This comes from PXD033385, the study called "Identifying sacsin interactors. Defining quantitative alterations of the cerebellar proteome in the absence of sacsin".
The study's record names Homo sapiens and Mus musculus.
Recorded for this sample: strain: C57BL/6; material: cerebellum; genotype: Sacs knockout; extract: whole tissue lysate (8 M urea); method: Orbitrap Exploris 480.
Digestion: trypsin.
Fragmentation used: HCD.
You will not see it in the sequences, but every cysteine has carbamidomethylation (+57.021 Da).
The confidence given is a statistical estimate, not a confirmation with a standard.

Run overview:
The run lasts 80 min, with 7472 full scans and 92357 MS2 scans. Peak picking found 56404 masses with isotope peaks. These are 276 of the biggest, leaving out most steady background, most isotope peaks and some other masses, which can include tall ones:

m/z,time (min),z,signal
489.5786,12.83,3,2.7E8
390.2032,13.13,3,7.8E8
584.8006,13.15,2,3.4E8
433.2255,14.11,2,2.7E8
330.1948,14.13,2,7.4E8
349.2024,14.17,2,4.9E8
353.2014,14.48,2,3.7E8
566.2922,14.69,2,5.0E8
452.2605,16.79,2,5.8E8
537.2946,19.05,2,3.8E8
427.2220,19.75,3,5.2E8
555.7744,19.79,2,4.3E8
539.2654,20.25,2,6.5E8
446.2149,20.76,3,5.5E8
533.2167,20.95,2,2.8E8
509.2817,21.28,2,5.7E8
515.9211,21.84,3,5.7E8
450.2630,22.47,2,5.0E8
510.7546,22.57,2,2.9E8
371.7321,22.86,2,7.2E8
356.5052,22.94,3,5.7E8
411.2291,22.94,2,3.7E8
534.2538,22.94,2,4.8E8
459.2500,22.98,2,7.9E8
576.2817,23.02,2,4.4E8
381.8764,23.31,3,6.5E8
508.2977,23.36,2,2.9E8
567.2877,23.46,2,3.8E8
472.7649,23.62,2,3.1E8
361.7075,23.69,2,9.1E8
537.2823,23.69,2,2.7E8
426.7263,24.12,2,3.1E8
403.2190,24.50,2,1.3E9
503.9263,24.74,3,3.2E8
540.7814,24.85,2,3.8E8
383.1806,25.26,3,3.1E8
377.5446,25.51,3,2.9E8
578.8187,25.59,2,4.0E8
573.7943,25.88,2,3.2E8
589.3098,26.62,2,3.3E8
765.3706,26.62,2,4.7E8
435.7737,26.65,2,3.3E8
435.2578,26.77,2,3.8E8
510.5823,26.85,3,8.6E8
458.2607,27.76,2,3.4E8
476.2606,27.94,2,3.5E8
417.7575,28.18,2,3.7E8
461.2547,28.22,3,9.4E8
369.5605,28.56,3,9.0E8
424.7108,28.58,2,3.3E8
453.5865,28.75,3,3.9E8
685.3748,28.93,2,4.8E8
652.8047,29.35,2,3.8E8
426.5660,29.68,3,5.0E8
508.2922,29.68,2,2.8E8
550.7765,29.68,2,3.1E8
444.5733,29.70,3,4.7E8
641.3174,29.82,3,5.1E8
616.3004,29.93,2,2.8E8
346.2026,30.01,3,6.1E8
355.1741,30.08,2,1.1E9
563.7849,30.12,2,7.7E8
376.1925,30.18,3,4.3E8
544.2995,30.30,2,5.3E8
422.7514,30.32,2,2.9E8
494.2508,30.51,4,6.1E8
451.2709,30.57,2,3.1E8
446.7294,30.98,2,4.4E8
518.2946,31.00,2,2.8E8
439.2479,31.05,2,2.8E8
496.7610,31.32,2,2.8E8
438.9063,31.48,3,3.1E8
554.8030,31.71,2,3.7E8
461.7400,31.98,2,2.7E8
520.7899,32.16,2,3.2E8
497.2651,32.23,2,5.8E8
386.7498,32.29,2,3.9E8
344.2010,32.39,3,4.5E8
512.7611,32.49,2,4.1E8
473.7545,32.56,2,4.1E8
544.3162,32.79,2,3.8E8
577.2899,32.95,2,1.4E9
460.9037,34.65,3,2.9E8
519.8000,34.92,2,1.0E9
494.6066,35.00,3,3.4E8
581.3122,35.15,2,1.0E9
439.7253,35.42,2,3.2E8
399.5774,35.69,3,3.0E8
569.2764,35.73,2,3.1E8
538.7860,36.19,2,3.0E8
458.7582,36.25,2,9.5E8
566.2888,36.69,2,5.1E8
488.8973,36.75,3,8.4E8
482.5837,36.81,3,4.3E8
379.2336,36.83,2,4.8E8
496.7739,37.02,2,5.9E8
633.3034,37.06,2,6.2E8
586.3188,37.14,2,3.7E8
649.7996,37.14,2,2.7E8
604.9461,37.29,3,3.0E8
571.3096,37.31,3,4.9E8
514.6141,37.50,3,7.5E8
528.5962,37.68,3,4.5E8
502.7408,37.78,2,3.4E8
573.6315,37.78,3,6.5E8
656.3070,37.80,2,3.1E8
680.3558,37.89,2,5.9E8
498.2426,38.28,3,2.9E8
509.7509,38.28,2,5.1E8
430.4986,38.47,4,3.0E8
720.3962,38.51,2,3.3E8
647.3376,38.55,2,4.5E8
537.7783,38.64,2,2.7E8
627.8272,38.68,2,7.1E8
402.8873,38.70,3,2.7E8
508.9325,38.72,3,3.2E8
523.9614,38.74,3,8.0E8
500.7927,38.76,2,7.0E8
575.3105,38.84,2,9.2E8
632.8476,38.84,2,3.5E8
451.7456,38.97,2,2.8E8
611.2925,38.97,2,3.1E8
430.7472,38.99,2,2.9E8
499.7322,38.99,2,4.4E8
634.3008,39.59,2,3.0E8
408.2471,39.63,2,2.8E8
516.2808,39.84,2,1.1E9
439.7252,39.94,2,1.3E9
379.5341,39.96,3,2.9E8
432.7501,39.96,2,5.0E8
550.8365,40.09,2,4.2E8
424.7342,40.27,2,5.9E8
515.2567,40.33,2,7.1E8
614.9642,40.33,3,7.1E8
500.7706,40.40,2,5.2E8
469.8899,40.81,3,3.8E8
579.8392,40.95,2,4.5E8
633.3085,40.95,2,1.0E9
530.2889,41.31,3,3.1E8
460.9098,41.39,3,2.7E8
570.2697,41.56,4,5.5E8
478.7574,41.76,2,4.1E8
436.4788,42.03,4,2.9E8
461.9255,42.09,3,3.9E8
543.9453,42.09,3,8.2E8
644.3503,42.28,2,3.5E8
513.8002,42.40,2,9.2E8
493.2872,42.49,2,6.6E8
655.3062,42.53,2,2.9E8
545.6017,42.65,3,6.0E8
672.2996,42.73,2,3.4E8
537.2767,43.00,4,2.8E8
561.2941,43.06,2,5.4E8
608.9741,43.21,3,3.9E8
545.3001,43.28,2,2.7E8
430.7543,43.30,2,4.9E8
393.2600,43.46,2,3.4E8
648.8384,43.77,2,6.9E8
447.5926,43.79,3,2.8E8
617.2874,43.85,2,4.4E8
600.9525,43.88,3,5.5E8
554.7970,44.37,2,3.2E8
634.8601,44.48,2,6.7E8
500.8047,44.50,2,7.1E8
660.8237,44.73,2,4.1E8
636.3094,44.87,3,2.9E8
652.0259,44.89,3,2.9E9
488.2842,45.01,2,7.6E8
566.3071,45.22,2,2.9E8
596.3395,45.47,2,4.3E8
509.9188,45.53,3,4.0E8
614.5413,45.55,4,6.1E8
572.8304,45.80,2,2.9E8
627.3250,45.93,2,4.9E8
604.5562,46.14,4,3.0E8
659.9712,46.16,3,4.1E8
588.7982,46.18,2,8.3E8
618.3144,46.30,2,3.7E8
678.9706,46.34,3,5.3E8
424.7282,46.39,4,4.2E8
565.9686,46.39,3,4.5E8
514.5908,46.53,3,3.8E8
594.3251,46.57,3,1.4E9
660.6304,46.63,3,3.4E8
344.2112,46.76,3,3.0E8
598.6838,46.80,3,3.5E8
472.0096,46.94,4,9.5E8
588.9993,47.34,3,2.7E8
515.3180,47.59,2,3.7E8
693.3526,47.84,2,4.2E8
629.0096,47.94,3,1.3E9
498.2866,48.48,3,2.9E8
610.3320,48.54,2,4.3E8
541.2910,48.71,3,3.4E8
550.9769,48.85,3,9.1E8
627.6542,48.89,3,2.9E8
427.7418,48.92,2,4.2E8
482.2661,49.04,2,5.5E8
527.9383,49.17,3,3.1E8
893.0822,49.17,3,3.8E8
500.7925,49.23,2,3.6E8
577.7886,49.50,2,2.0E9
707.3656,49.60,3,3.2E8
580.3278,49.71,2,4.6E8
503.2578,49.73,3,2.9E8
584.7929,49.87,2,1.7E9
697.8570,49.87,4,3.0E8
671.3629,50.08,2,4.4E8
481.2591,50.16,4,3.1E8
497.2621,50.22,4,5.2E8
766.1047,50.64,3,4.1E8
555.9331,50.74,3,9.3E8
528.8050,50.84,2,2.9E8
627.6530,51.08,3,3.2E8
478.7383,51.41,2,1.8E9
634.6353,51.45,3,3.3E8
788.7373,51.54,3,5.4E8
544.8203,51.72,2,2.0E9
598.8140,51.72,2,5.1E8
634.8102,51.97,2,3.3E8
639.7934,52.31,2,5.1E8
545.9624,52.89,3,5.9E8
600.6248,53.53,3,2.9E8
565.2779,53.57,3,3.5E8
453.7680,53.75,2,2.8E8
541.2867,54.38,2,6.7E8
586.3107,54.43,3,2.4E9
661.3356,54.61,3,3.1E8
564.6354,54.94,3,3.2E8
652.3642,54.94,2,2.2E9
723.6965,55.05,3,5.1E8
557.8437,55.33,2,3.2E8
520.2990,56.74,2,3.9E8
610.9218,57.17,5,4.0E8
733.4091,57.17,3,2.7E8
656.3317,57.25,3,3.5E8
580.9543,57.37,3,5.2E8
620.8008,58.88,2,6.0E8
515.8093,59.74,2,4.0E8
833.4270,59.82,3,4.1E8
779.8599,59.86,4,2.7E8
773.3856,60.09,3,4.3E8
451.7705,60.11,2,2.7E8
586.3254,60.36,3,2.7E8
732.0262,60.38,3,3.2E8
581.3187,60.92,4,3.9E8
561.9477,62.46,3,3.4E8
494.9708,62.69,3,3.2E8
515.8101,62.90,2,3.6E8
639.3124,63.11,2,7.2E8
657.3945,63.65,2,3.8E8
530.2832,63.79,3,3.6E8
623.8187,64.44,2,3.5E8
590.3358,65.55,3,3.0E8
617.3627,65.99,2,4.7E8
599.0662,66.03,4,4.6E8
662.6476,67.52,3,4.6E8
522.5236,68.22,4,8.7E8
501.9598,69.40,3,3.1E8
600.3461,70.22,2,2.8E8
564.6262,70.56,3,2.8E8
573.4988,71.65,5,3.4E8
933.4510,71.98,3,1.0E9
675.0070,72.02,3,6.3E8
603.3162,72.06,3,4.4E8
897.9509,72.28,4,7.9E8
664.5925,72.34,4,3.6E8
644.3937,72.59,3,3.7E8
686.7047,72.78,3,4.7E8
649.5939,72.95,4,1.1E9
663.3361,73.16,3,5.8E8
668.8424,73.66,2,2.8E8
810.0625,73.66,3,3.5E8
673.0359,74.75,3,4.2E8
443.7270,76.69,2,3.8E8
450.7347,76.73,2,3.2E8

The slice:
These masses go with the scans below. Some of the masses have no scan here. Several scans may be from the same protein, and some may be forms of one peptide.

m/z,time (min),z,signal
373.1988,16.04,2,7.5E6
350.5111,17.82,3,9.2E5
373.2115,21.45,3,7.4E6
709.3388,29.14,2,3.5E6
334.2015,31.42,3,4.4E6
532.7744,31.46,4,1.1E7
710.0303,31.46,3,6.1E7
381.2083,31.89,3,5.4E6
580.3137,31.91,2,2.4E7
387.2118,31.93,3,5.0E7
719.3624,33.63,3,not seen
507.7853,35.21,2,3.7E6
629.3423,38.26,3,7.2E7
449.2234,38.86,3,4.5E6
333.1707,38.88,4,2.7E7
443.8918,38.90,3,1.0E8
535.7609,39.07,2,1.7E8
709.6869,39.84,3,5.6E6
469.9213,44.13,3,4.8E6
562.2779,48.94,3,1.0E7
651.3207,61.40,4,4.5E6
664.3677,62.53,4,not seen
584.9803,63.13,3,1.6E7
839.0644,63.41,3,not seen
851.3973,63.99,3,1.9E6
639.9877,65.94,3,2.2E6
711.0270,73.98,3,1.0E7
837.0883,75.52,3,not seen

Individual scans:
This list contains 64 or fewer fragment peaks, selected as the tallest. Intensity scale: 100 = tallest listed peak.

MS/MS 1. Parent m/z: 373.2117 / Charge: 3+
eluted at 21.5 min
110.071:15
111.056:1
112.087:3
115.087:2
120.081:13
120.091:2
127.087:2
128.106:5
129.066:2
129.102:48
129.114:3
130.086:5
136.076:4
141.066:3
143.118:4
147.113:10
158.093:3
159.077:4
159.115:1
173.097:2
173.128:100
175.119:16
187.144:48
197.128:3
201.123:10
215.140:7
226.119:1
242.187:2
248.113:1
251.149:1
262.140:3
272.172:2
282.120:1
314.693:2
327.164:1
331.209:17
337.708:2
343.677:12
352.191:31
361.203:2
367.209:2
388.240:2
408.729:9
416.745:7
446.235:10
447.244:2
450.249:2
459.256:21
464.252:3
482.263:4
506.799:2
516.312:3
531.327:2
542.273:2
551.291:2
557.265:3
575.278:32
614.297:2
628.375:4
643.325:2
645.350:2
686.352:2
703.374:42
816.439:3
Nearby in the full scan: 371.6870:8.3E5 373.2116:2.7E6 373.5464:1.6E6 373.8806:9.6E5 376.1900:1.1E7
Fragment assignments:
175.119: y1
331.209: y3
446.235: y4
575.278: y5
703.374: y6
352.191: y6++
408.729: y7++
459.256: y8++
201.123: b2
158.093: y1-NH3
557.265: y5-H2O
686.352: y6-NH3
343.677: y6-NH3++
450.249: y8-H2O++
173.128: a2
367.209: precursor-H2O+++
187.144: internal-IT-CO
197.128: internal-IT-H2O
215.140: internal-IT
242.187: internal-LK
112.087: imm R-NH3
129.114: imm R
Best match: SITLKEDGVR - firm

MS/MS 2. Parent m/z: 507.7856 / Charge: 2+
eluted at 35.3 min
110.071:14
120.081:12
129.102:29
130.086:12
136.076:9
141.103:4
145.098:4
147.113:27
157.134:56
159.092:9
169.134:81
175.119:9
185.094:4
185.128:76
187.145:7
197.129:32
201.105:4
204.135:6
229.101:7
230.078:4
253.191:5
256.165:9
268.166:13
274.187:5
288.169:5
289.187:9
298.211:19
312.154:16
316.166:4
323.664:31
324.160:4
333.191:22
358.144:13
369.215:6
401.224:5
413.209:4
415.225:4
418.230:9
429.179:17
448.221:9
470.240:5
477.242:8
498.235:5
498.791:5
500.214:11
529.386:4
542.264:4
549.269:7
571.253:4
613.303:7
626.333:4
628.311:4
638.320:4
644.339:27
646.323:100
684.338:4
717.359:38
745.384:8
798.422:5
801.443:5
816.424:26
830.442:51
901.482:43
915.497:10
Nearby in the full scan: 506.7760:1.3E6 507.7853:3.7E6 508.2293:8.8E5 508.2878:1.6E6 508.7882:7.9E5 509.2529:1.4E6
Fragment assignments:
147.113: y1
289.187: y3
418.230: y4
549.269: y5
646.323: y6
323.664: y6++
717.359: y7
830.442: y8
901.482: y9
185.128: b2
298.211: b3
129.102: y1-H2O
130.086: y1-NH3
628.311: y6-H2O
157.134: a2
201.105: internal-PM-CO
229.101: internal-PM
256.165: internal-ALA
358.144: internal-PME
429.179: internal-APME
500.214: internal-PMEAA
Best match: IALAPMEAAK - firm

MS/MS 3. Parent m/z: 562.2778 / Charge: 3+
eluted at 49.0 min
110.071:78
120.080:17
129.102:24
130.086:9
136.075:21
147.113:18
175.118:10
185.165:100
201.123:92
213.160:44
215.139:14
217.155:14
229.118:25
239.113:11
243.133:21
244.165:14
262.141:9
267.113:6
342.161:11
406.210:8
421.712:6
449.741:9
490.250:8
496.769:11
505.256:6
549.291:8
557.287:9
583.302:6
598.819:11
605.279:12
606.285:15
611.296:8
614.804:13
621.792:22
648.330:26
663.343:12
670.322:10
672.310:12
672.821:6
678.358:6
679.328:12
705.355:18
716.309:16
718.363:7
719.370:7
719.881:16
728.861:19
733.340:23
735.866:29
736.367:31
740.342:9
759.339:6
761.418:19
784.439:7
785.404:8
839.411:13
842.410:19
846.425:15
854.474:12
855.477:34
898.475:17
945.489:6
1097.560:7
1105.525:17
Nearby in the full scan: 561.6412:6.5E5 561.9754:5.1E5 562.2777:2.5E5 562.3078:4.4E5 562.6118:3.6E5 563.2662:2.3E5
Fragment assignments:
147.113: y1
262.141: y2
490.250: y4
605.279: y5
733.340: y6
846.425: y7
945.489: y8
1105.525: y9
621.792: y10++
672.310: y11++
728.861: y12++
785.404: y13++
229.118: b2
740.342: b6
839.411: b7
129.102: y1-H2O
130.086: y1-NH3
716.309: y6-NH3
201.123: a2
110.071: imm H
Best match: DLLTHCVIQDDLDK - firm

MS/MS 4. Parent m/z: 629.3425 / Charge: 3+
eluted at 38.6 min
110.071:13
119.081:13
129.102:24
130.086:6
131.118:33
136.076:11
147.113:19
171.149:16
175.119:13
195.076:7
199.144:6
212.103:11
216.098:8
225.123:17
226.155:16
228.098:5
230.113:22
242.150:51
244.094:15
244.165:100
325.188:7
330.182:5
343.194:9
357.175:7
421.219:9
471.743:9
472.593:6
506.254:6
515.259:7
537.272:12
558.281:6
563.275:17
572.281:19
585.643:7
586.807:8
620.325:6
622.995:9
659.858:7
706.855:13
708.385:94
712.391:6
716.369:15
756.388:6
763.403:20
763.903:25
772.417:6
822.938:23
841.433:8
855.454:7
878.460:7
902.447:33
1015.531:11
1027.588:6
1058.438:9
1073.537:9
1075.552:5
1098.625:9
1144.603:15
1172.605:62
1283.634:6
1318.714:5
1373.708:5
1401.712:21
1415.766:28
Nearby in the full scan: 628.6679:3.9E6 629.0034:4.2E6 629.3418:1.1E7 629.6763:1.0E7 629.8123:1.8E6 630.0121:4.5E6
Fragment assignments:
147.113: y1
244.165: y2
1027.588: y9
1098.625: y10
1318.714: y12
659.858: y12++
1415.766: y13
708.385: y13++
772.417: y14++
822.938: y15++
242.150: b2
343.194: b3
129.102: y1-H2O
130.086: y1-NH3
226.155: y2-H2O
763.903: y14-NH3++
878.460: y16-NH3++
225.123: b2-NH3
325.188: b3-H2O
212.103: internal-QT-H2O
216.098: internal-NT
230.113: internal-QT
136.076: imm Y
Best match: IQTQPGYANTLREAVPK - firm

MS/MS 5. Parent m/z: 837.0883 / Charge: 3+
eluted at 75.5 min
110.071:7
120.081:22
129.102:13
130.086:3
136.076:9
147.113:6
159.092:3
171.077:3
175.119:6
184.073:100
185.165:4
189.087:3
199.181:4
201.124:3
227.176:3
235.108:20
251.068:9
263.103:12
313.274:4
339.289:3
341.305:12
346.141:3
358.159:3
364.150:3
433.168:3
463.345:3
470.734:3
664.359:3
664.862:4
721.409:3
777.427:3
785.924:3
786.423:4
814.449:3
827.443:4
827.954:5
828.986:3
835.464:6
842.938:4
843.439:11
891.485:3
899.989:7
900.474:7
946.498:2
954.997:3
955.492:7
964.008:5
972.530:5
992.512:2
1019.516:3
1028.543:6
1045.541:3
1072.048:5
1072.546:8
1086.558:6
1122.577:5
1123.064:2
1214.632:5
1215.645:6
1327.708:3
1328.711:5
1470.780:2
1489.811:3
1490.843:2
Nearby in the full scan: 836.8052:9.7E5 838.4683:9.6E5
Fragment assignments: nothing assigned
Best match: not identified
Some peaks fit a peptide that may have been co-isolated: DFTSEQIDEILQNHTEIVFAR, charge 3, m/z 835.75; its peaks: y1 175.119, b2 263.103, b3 364.150, y7 835.464, y8 972.530, y10 1214.632, y11 1327.708

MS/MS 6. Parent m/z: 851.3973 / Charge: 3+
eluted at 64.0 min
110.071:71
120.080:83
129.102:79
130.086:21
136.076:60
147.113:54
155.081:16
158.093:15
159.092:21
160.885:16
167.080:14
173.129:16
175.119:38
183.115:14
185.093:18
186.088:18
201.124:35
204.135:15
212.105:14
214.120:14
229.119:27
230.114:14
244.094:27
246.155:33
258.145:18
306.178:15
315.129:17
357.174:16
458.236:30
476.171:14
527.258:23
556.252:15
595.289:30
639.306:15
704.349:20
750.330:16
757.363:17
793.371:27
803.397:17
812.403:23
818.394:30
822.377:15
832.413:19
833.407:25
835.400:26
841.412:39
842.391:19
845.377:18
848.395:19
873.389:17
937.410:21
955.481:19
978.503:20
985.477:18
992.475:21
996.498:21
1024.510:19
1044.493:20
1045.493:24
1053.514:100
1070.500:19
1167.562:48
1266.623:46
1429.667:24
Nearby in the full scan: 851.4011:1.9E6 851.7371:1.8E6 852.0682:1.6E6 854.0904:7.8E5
Fragment assignments:
175.119: y1
246.155: y2
458.236: y4
595.289: y5
1053.514: y9
527.258: y9++
1167.562: y10
1266.623: y11
1429.667: y12
229.119: b2
357.174: b3
158.093: y1-NH3
757.363: y13-NH3++
201.124: a2
186.088: internal-QG
212.105: internal-NP
214.120: internal-VN
244.094: internal-DQ
315.129: internal-DQA
110.071: imm H
120.080: imm F
136.076: imm Y
Best match: IDQADFQGFTYVNPDFVHPDAR - good

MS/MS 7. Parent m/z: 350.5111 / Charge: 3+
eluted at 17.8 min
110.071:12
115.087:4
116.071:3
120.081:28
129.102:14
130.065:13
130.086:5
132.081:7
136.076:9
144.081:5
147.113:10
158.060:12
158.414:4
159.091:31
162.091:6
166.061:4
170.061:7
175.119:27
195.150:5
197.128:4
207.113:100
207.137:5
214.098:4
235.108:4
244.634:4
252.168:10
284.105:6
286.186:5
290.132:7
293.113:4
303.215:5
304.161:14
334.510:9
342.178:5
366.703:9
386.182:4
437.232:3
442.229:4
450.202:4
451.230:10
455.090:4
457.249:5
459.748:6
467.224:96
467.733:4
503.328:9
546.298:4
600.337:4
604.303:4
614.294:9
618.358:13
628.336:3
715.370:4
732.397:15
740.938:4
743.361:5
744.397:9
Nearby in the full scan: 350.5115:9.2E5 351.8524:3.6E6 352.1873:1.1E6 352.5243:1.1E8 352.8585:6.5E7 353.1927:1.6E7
Fragment assignments:
147.113: y1
303.215: y2
503.328: y4
252.168: y4++
618.358: y5
732.397: y6
366.703: y6++
459.748: y7++
129.102: y1-H2O
130.086: y1-NH3
286.186: y2-NH3
600.337: y5-H2O
715.370: y6-NH3
451.230: y7-NH3++
290.132: a2
159.091: imm W
Best match: MWNDTVRK - firm

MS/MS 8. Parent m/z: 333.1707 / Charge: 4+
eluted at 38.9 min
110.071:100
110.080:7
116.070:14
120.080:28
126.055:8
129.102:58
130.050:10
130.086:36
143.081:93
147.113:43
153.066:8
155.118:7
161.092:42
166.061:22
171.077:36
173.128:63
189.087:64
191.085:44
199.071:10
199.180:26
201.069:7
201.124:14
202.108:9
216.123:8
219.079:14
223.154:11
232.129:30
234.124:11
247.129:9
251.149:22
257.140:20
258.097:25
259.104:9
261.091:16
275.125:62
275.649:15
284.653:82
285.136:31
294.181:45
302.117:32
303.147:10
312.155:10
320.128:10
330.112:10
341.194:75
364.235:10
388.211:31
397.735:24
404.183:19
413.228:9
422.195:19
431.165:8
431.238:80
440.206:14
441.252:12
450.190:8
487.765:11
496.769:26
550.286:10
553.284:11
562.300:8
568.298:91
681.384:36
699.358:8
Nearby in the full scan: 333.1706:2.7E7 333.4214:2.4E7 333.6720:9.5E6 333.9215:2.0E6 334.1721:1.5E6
Fragment assignments:
147.113: y1
294.181: y2
431.238: y3
216.123: y3++
568.298: y4
284.653: y4++
681.384: y5
341.194: y5++
397.735: y6++
441.252: y7++
189.087: b2
320.128: b3
129.102: y1-H2O
130.086: y1-NH3
413.228: y3-H2O
550.286: y4-H2O
496.769: y8-H2O++
171.077: b2-H2O
302.117: b3-H2O
161.092: a2
173.128: internal-SL-CO
191.085: internal-SM-CO
201.069: internal-SM-H2O
201.124: internal-SL
219.079: internal-SM
223.154: internal-IH-CO
247.129: internal-HH-CO
251.149: internal-IH
257.140: internal-HF-CO
261.091: internal-ME
275.125: internal-HH
285.136: internal-HF
364.235: internal-LIH
388.211: internal-IHH
422.195: internal-HHF
110.071: imm H
120.080: imm F
Best match: TSMESLIHHFK - firm

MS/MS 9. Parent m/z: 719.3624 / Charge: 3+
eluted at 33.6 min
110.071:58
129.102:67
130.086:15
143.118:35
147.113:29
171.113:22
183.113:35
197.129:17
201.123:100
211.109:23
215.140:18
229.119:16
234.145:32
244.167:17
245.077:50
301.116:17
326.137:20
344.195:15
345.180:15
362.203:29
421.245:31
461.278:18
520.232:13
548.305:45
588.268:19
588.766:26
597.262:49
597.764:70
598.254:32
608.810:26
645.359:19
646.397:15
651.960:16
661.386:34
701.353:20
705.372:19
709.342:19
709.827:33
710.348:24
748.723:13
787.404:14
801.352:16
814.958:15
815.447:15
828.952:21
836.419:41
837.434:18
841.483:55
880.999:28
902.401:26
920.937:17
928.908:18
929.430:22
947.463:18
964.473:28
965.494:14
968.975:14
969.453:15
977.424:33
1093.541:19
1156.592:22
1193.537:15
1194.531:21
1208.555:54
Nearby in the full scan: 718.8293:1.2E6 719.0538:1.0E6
Fragment assignments:
147.113: y1
244.167: y2
645.359: y6
841.483: y8
421.245: y8++
1156.592: y11
171.113: b2
129.102: y1-H2O
130.086: y1-NH3
143.118: a2
Best match: VADGQISTEVS[+27.9949]EAPVASDKPK - speculative

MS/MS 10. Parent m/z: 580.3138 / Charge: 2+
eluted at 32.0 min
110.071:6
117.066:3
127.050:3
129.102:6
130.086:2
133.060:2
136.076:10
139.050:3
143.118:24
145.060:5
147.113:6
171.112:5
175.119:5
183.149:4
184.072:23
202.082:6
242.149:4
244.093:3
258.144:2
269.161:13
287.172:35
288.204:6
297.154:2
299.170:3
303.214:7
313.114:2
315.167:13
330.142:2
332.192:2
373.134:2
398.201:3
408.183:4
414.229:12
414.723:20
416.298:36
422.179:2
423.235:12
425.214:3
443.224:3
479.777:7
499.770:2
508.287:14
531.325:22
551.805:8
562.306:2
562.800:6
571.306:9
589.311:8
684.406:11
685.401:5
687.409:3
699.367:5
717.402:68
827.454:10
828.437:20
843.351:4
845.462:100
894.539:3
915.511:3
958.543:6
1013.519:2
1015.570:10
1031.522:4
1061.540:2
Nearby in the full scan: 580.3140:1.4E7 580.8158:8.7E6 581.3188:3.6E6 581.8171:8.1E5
Fragment assignments:
147.113: y1
303.214: y2
416.298: y3
531.325: y4
717.402: y5
845.462: y6
423.235: y6++
958.543: y7
479.777: y7++
1015.570: y8
508.287: y8++
551.805: y9++
145.060: b2
202.082: b3
315.167: b4
443.224: b5
1013.519: b9
129.102: y1-H2O
130.086: y1-NH3
827.454: y6-H2O
828.437: y6-NH3
414.229: y6-H2O++
414.723: y6-NH3++
499.770: y8-NH3++
127.050: b2-H2O
184.072: b3-H2O
297.154: b4-H2O
425.214: b5-H2O
117.066: a2
287.172: a4
571.306: precursor-H2O++
143.118: internal-GI-CO
171.112: internal-GI
242.149: internal-IQ
258.144: internal-SGI
299.170: internal-GIQ
Best match: GSGIQWDLRK - firm

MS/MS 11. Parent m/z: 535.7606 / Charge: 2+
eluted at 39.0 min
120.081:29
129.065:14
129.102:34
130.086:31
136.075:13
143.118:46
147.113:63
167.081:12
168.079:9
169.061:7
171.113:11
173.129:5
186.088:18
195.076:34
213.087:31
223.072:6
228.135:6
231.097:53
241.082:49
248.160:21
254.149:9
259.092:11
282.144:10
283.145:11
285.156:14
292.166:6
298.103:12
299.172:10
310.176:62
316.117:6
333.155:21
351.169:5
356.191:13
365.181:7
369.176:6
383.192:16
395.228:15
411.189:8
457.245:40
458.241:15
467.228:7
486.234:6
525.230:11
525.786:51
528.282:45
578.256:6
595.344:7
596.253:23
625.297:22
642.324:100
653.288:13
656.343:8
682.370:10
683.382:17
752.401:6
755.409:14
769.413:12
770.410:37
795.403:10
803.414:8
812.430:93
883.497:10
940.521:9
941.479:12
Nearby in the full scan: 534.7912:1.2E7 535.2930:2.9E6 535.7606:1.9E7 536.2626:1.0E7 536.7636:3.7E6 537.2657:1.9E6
Fragment assignments:
147.113: y1
310.176: y2
457.245: y3
528.282: y4
642.324: y5
755.409: y6
812.430: y7
941.479: y8
259.092: b2
316.117: b3
129.102: y1-H2O
130.086: y1-NH3
292.166: y2-H2O
625.297: y5-NH3
795.403: y7-NH3
241.082: b2-H2O
298.103: b3-H2O
411.189: b4-H2O
525.230: b5-H2O
231.097: a2
143.118: internal-GL-CO
171.113: internal-GL
228.135: internal-LN
285.156: internal-GLN
333.155: internal-NAF
356.191: internal-GLNA
120.081: imm F
136.075: imm Y
Best match: EEGLNAFYK - firm
Probable co-eluting peptide: QGLSSSIFTK, charge 2, m/z 534.29; its peaks: b2 186.088, y2 248.160, b3 299.172, y3 395.228, y5 595.344, y7 769.413

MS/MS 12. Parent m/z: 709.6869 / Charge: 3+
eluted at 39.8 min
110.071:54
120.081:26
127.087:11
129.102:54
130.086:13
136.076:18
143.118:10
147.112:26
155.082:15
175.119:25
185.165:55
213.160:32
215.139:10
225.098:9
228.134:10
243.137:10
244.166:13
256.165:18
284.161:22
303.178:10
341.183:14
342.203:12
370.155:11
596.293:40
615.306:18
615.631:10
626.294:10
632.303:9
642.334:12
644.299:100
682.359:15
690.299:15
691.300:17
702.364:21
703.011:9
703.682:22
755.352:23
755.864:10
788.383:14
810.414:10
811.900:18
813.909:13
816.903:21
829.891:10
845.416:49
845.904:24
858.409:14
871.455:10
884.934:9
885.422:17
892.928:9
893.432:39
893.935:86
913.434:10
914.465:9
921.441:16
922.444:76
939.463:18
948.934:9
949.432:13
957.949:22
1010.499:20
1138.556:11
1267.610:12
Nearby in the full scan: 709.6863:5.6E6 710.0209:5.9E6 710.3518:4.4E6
Fragment assignments:
147.112: y1
702.364: y12++
788.383: y14++
816.903: y15++
845.416: y16++
893.935: y17++
922.444: y18++
284.161: b3
341.183: b4
129.102: y1-H2O
130.086: y1-NH3
884.934: y17-H2O++
885.422: y17-NH3++
913.434: y18-H2O++
256.165: a3
703.682: precursor-H2O+++
228.134: internal-GLG
120.081: imm F
Best match: [+42.0106]-AGLGPGGGDSEGGPRPLFCRK - good

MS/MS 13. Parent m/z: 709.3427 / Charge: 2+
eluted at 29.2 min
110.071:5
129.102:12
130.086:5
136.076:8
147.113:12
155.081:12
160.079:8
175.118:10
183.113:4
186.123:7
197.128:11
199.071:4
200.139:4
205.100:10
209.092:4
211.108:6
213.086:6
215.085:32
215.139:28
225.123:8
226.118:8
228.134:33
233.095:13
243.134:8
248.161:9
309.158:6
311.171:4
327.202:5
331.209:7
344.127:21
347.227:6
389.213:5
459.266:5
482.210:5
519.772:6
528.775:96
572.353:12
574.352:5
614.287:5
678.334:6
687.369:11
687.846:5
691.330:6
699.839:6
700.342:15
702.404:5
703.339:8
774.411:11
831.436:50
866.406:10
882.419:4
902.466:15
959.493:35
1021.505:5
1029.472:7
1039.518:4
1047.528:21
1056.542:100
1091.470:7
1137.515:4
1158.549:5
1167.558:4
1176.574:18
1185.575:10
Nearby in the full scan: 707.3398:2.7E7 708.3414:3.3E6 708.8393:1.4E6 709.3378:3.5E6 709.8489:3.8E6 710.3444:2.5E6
Fragment assignments:
175.118: y1
331.209: y3
459.266: y4
572.353: y5
687.369: y6
774.411: y7
831.436: y8
902.466: y9
959.493: y10
1056.542: y11
528.775: y11++
1185.575: y12
233.095: b2
1039.518: y11-NH3
519.772: y11-H2O++
1167.558: y12-H2O
215.085: b2-H2O
344.127: b3-H2O
205.100: a2
700.342: precursor-H2O++
155.081: internal-PG
226.118: internal-PGA
Best match: MTEPGAGSDLQGVR - firm

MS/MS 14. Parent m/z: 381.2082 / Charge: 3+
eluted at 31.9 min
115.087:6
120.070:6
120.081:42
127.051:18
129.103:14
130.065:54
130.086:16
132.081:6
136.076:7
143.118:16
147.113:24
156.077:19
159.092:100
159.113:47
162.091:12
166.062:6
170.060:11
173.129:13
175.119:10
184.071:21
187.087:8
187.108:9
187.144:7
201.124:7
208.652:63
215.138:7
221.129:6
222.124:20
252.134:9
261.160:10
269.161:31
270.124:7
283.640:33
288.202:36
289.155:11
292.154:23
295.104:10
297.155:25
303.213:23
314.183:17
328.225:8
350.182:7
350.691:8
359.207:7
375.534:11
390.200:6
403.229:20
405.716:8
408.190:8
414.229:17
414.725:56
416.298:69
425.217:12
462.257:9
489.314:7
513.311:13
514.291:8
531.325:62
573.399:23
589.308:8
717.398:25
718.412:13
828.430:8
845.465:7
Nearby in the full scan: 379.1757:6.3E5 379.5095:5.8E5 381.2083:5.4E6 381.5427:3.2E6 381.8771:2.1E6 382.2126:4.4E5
Against scan 10, the neutral mass is about 18.01 Da lighter. Recurring here: that scan's y1, y2, y3, y4, y5 and y6. Moved by the same mass: that scan's b2 to 127.051, b3 to 184.071, b4 to 297.155, b5 to 425.217.
Fragment assignments:
147.113: y1
303.213: y2
416.298: y3
208.652: y3++
531.325: y4
717.398: y5
359.207: y5++
845.465: y6
127.051: b2
184.071: b3
297.155: b4
425.217: b5
129.103: y1-H2O
130.086: y1-NH3
513.311: y4-H2O
514.291: y4-NH3
350.691: y5-NH3++
828.430: y6-NH3
414.229: y6-H2O++
414.725: y6-NH3++
166.062: b3-H2O
408.190: b5-NH3
156.077: a3
269.161: a4
375.534: precursor-NH3+++
159.092: imm W
Best match: GS[-18.0106]GIQWDLRK - good

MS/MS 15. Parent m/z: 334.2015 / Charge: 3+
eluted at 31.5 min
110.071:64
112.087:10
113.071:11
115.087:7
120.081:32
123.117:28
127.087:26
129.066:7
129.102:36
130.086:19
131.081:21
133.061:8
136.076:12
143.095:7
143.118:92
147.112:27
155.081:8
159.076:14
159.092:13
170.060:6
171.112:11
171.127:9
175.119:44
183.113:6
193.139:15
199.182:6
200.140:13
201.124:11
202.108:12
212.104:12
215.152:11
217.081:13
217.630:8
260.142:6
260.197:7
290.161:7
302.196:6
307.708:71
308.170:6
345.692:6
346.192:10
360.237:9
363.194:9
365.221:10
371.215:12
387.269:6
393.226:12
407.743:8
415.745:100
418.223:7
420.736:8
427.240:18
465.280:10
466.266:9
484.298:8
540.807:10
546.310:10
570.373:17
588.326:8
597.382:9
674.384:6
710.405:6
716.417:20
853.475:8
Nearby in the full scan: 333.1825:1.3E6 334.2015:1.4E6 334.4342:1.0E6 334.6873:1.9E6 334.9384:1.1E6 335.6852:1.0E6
Fragment assignments:
175.119: y1
307.708: y5++
365.221: y6++
415.745: y7++
465.280: y8++
171.112: b2
371.215: y3-NH3
484.298: y4-NH3
597.382: y5-NH3
143.118: a2
112.087: imm R-NH3
Best match: AVTDLLGRR - firm

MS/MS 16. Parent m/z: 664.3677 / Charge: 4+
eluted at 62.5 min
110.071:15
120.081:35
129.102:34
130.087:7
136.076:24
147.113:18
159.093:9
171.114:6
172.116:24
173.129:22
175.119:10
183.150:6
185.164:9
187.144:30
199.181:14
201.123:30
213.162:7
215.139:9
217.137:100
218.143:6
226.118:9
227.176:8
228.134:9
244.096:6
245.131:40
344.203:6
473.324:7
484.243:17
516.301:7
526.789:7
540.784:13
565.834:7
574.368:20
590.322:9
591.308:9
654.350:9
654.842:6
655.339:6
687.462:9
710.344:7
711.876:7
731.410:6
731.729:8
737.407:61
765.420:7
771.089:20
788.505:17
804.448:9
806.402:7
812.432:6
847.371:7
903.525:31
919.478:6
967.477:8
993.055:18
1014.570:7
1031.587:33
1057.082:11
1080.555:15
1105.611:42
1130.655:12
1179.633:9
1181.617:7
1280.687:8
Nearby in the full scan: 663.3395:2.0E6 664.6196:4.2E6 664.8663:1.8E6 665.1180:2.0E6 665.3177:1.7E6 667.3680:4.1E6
Fragment assignments:
147.113: y1
473.324: y4
574.368: y5
687.462: y6
788.505: y7
903.525: y8
1031.587: y9
516.301: y9++
1130.655: y10
565.834: y10++
993.055: y18++
1057.082: y19++
1105.611: y20++
737.407: y20+++
771.089: y21+++
245.131: b2
344.203: b3
812.432: b15++
129.102: y1-H2O
130.087: y1-NH3
1014.570: y9-NH3
217.137: a2
171.114: internal-GI
173.129: internal-VT-CO
185.164: internal-IV-CO
187.144: internal-TL-CO
201.123: internal-VT
213.162: internal-IV
215.139: internal-TL
226.118: internal-PQ
228.134: internal-VQ
244.096: internal-QD
Best match: MIVTPQSNRPVMGIVQDTLTAVRK - firm

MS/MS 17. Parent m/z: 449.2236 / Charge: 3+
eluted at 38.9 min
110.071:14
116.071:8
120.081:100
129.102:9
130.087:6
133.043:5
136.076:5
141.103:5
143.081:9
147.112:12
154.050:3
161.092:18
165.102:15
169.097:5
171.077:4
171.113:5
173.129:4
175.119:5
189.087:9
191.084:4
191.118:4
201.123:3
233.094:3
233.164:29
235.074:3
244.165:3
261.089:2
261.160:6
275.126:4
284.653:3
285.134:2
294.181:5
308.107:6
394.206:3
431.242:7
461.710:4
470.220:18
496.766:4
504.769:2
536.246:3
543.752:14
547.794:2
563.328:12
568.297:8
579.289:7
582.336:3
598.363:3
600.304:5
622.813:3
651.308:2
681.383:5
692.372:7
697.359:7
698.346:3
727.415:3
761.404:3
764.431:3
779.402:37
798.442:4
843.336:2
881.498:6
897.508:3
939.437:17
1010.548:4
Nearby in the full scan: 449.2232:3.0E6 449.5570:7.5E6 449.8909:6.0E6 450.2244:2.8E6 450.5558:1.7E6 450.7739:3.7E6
Against scan 8, this peptide measures about 16.00 Da heavier. The peaks in common include that scan's b2, y1, y2, y3, y4, y4++ and y5.
Fragment assignments:
147.112: y1
294.181: y2
431.242: y3
568.297: y4
284.653: y4++
681.383: y5
881.498: y7
1010.548: y8
579.289: y9++
622.813: y10++
189.087: b2
129.102: y1-H2O
130.087: y1-NH3
496.766: y8-H2O++
171.077: b2-H2O
161.092: a2
173.129: internal-SL-CO
201.123: internal-SL
235.074: internal-SM[+15.9949]
275.126: internal-HH
285.134: internal-HF
110.071: imm H
120.081: imm F
Best match: TSM[+15.9949]ESLIHHFK - firm

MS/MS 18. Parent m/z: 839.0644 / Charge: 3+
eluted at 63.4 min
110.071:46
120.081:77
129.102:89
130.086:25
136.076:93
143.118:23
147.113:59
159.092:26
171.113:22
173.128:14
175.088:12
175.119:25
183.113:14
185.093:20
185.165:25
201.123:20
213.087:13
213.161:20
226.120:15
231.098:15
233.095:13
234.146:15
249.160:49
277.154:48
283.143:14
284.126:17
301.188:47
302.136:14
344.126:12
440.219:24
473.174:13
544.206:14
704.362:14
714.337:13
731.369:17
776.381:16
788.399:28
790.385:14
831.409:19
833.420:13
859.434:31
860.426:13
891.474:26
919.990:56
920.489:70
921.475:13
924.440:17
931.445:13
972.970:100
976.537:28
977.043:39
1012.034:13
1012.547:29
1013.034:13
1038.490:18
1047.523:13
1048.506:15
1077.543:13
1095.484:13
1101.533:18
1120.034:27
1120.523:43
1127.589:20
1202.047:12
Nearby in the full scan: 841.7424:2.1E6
Fragment assignments:
147.113: y1
234.146: y2
714.337: y6
831.409: y14++
924.440: y15++
972.970: y16++
1038.490: y17++
1120.034: y18++
277.154: b2
440.219: b3
129.102: y1-H2O
130.086: y1-NH3
249.160: a2
136.076: imm Y
159.092: imm W
Best match: IYYMPWTPYRTDTLTEYSSK - good

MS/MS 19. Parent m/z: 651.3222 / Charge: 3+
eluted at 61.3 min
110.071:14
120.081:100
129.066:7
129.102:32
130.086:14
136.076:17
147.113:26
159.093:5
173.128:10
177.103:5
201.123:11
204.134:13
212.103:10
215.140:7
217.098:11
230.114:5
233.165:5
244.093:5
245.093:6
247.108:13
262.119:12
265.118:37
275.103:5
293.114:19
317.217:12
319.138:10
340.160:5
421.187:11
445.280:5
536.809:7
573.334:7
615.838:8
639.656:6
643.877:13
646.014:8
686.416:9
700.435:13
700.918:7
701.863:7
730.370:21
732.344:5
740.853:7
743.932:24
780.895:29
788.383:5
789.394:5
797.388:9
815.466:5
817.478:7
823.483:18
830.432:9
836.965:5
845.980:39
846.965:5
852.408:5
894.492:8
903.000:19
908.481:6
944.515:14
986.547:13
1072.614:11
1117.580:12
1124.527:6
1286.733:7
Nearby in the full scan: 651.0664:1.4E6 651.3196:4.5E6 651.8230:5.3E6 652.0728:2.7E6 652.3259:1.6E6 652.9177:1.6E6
Fragment assignments:
147.113: y1
204.134: y2
317.217: y3
445.280: y4
573.334: y5
686.416: y6
823.483: y7
986.547: y8
1117.580: y9
615.838: y10++
701.863: y12++
730.370: y13++
780.895: y14++
830.432: y15++
293.114: b2
129.102: y1-H2O
130.086: y1-NH3
275.103: b2-H2O
265.118: a2
110.071: imm H
136.076: imm Y
Best match: EYVTGGDLMYHIQQLGK - firm

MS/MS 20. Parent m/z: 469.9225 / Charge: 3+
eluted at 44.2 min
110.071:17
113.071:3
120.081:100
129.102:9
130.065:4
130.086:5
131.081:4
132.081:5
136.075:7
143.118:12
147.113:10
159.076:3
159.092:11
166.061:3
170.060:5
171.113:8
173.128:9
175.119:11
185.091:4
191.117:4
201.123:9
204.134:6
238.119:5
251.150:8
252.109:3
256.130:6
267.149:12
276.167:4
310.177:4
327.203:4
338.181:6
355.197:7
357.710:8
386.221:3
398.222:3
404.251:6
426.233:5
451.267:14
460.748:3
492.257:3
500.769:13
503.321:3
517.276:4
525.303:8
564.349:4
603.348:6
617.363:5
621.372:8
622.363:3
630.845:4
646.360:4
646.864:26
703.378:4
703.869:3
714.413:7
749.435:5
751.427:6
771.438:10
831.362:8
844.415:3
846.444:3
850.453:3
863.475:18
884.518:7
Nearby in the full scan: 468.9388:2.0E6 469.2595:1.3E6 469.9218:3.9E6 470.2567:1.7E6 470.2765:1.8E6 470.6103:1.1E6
Fragment assignments:
175.119: y1
338.181: y2
451.267: y3
564.349: y4
621.372: y5
749.435: y6
863.475: y7
500.769: y8++
630.845: y10++
844.415: b7
846.444: y7-NH3
492.257: y8-NH3++
267.149: a2
143.118: internal-GI-CO
171.113: internal-GI
251.150: internal-LH
252.109: internal-HN
398.222: internal-FLH
110.071: imm H
120.081: imm F
136.075: imm Y
Best match: FFLHNQGIIYR - firm

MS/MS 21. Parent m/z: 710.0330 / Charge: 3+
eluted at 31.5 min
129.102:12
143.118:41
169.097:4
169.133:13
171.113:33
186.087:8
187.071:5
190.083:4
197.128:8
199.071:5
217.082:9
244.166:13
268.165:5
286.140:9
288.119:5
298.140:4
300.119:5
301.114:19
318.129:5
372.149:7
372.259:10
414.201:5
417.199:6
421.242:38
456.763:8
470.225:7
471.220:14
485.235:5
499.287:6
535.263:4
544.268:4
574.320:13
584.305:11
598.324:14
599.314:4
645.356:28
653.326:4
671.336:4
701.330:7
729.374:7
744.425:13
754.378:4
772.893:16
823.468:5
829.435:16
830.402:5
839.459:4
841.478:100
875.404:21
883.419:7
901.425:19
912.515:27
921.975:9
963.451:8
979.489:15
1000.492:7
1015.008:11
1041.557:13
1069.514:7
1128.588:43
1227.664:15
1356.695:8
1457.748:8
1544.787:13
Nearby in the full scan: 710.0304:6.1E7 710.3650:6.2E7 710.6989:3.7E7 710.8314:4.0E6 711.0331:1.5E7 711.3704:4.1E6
Fragment assignments:
244.166: y2
372.259: y3
574.320: y5
645.356: y6
744.425: y7
841.478: y8
421.242: y8++
912.515: y9
456.763: y9++
1041.557: y10
1128.588: y11
1227.664: y12
1356.695: y13
1457.748: y14
729.374: y14++
1544.787: y15
772.893: y15++
829.435: y16++
921.975: y18++
979.489: y19++
1015.008: y20++
171.113: b2
286.140: b3
471.220: b5
584.305: b6
671.336: b7
901.425: b9
1000.492: b10
129.102: y1-H2O
823.468: y8-H2O
653.326: b7-H2O
754.378: b8-H2O
883.419: b9-H2O
1069.514: b11-H2O
143.118: a2
169.097: internal-AP
169.133: internal-PV-CO
186.087: internal-GQ
187.071: internal-AD
197.128: internal-PV
199.071: internal-SE-H2O
217.082: internal-SE
268.165: internal-APV
288.119: internal-SEA
298.140: internal-EAP
300.119: internal-STE-H2O
301.114: internal-DGQ
318.129: internal-STE
372.149: internal-ADGQ
414.201: internal-DGQI
417.199: internal-STEV
470.225: internal-PVASD
598.324: internal-PVASDK
Best match: VADGQISTEVSEAPVASDKPK - firm

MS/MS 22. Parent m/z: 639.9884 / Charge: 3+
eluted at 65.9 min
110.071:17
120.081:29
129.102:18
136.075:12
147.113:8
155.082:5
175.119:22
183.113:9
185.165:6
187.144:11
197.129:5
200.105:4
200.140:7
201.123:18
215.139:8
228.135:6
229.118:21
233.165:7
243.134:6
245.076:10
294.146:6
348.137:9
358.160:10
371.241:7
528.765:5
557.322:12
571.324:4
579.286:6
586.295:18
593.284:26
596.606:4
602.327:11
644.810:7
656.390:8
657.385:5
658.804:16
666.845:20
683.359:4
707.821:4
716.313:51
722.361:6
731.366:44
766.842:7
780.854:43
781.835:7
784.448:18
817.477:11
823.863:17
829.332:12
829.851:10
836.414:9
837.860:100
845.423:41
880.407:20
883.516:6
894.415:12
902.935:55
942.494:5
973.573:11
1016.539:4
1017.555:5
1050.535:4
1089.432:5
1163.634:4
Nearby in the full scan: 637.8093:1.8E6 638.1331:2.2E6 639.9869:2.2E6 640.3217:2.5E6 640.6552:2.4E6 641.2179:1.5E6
Fragment assignments:
175.119: y1
602.327: y9++
666.845: y10++
731.366: y11++
845.423: y13++
902.935: y14++
229.118: b2
358.160: b3
942.494: y7-NH3
722.361: y11-H2O++
836.414: y13-H2O++
894.415: y14-NH3++
201.123: a2
Best match: IDEVEEMLTNNRIWR - firm

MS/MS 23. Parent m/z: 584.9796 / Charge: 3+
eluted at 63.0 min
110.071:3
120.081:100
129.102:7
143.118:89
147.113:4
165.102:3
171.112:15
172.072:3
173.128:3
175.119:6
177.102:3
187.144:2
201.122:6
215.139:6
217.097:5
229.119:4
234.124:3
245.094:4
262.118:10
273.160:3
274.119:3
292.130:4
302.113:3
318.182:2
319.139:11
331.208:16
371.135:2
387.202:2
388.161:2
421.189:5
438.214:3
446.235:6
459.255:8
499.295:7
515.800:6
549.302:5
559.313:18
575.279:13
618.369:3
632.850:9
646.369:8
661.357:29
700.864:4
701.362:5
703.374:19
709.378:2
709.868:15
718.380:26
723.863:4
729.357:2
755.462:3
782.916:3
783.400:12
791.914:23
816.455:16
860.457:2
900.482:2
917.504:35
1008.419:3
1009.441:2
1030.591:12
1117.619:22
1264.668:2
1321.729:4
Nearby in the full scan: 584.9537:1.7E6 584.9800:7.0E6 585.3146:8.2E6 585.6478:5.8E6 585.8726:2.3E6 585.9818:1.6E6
Compared with scan 1, this peptide measures about 635.30 Da heavier. Shared peaks include scan 1's y1, y3, y4, y5, y6 and y8++.
Fragment assignments:
175.119: y1
331.208: y3
446.235: y4
575.279: y5
703.374: y6
816.455: y7
917.504: y8
459.255: y8++
1030.591: y9
515.800: y9++
1117.619: y10
559.313: y10++
632.850: y11++
661.357: y12++
718.380: y13++
791.914: y14++
171.112: b2
318.182: b3
900.482: y8-NH3
709.378: y13-H2O++
709.868: y13-NH3++
782.916: y14-H2O++
783.400: y14-NH3++
143.118: a2
172.072: internal-NG
173.128: internal-SI-CO
187.144: internal-IT-CO
201.122: internal-SI
215.139: internal-IT
234.124: internal-FN-CO
262.118: internal-FN
274.119: internal-GFS-H2O
292.130: internal-GFS
319.139: internal-FNG
120.081: imm F
Best match: GIFNGFSITLKEDGVR - firm

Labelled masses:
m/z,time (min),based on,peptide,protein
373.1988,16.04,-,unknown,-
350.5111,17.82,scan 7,MWNDTVRK,Adgrl3 (or a close relative)
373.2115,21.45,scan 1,SITLKEDGVR,Slc25a3
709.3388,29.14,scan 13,MTEPGAGSDLQGVR,Acadl
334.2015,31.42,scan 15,AVTDLLGRR,Wasl
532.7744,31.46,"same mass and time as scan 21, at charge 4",VADGQISTEVSEAPVASDKPK,Slc6a1
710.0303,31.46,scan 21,VADGQISTEVSEAPVASDKPK,Slc6a1
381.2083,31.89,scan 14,GS[-18.0106]GIQWDLRK,Ndufs2
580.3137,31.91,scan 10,GSGIQWDLRK,Ndufs2
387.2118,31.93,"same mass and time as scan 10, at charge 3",GSGIQWDLRK,Ndufs2
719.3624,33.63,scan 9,VADGQISTEVS[+27.9949]EAPVASDKPK (only a guess),"Slc6a1, if the peptide is right"
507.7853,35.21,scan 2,IALAPMEAAK,Slc25a3
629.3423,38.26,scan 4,IQTQPGYANTLREAVPK,Slc25a3
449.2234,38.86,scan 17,TSM[+15.9949]ESLIHHFK,Ndufs2
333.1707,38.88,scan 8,TSMESLIHHFK,Ndufs2
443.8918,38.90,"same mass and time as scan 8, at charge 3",TSMESLIHHFK,Ndufs2
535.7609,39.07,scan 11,EEGLNAFYK,Slc25a3
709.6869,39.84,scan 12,[+42.0106]-AGLGPGGGDSEGGPRPLFCRK,Prkcg
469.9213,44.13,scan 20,FFLHNQGIIYR,Prkcg
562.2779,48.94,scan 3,DLLTHCVIQDDLDK,Acot11
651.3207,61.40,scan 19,EYVTGGDLMYHIQQLGK,Prkcg
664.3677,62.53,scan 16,MIVTPQSNRPVMGIVQDTLTAVRK,Polr2a
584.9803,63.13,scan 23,GIFNGFSITLKEDGVR,Slc25a3
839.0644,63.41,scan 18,IYYMPWTPYRTDTLTEYSSK,Adgrl3
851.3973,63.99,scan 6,IDQADFQGFTYVNPDFVHPDAR,Prkcg
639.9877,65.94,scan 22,IDEVEEMLTNNRIWR,Ndufs2
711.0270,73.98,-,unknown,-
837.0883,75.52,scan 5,unknown,-

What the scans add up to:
- Scans 1, 2, 4, 11 and 23: 5 peptides of Solute carrier family 25 member 3 (Slc25a3, Q8VEM8). These scans cover residues 97-112, 173-182, 185-201 and 205-213 of its 357 residues.
- Scans 6, 12, 19 and 20: 4 peptides of Protein kinase C gamma type (Prkcg, P63318). These scans cover residues 2-22, 435-451, 469-479 and 665-686 of its 697 residues.
- Scans 7 and 18: 2 peptides of Adhesion G protein-coupled receptor L3 (Adgrl3, Q80TS3). These scans cover residues 237-256 and 1245-1252 of its 1537 residues. 1 of the peptides could also come from a close relative.
- Scans 8, 10, 14, 17 and 22: 3 peptides of NADH dehydrogenase [ubiquinone] iron-sulfur protein 2, mitochondrial (Ndufs2, Q91WD5). These scans cover residues 255-269, 295-304 and 373-383 of its 463 residues.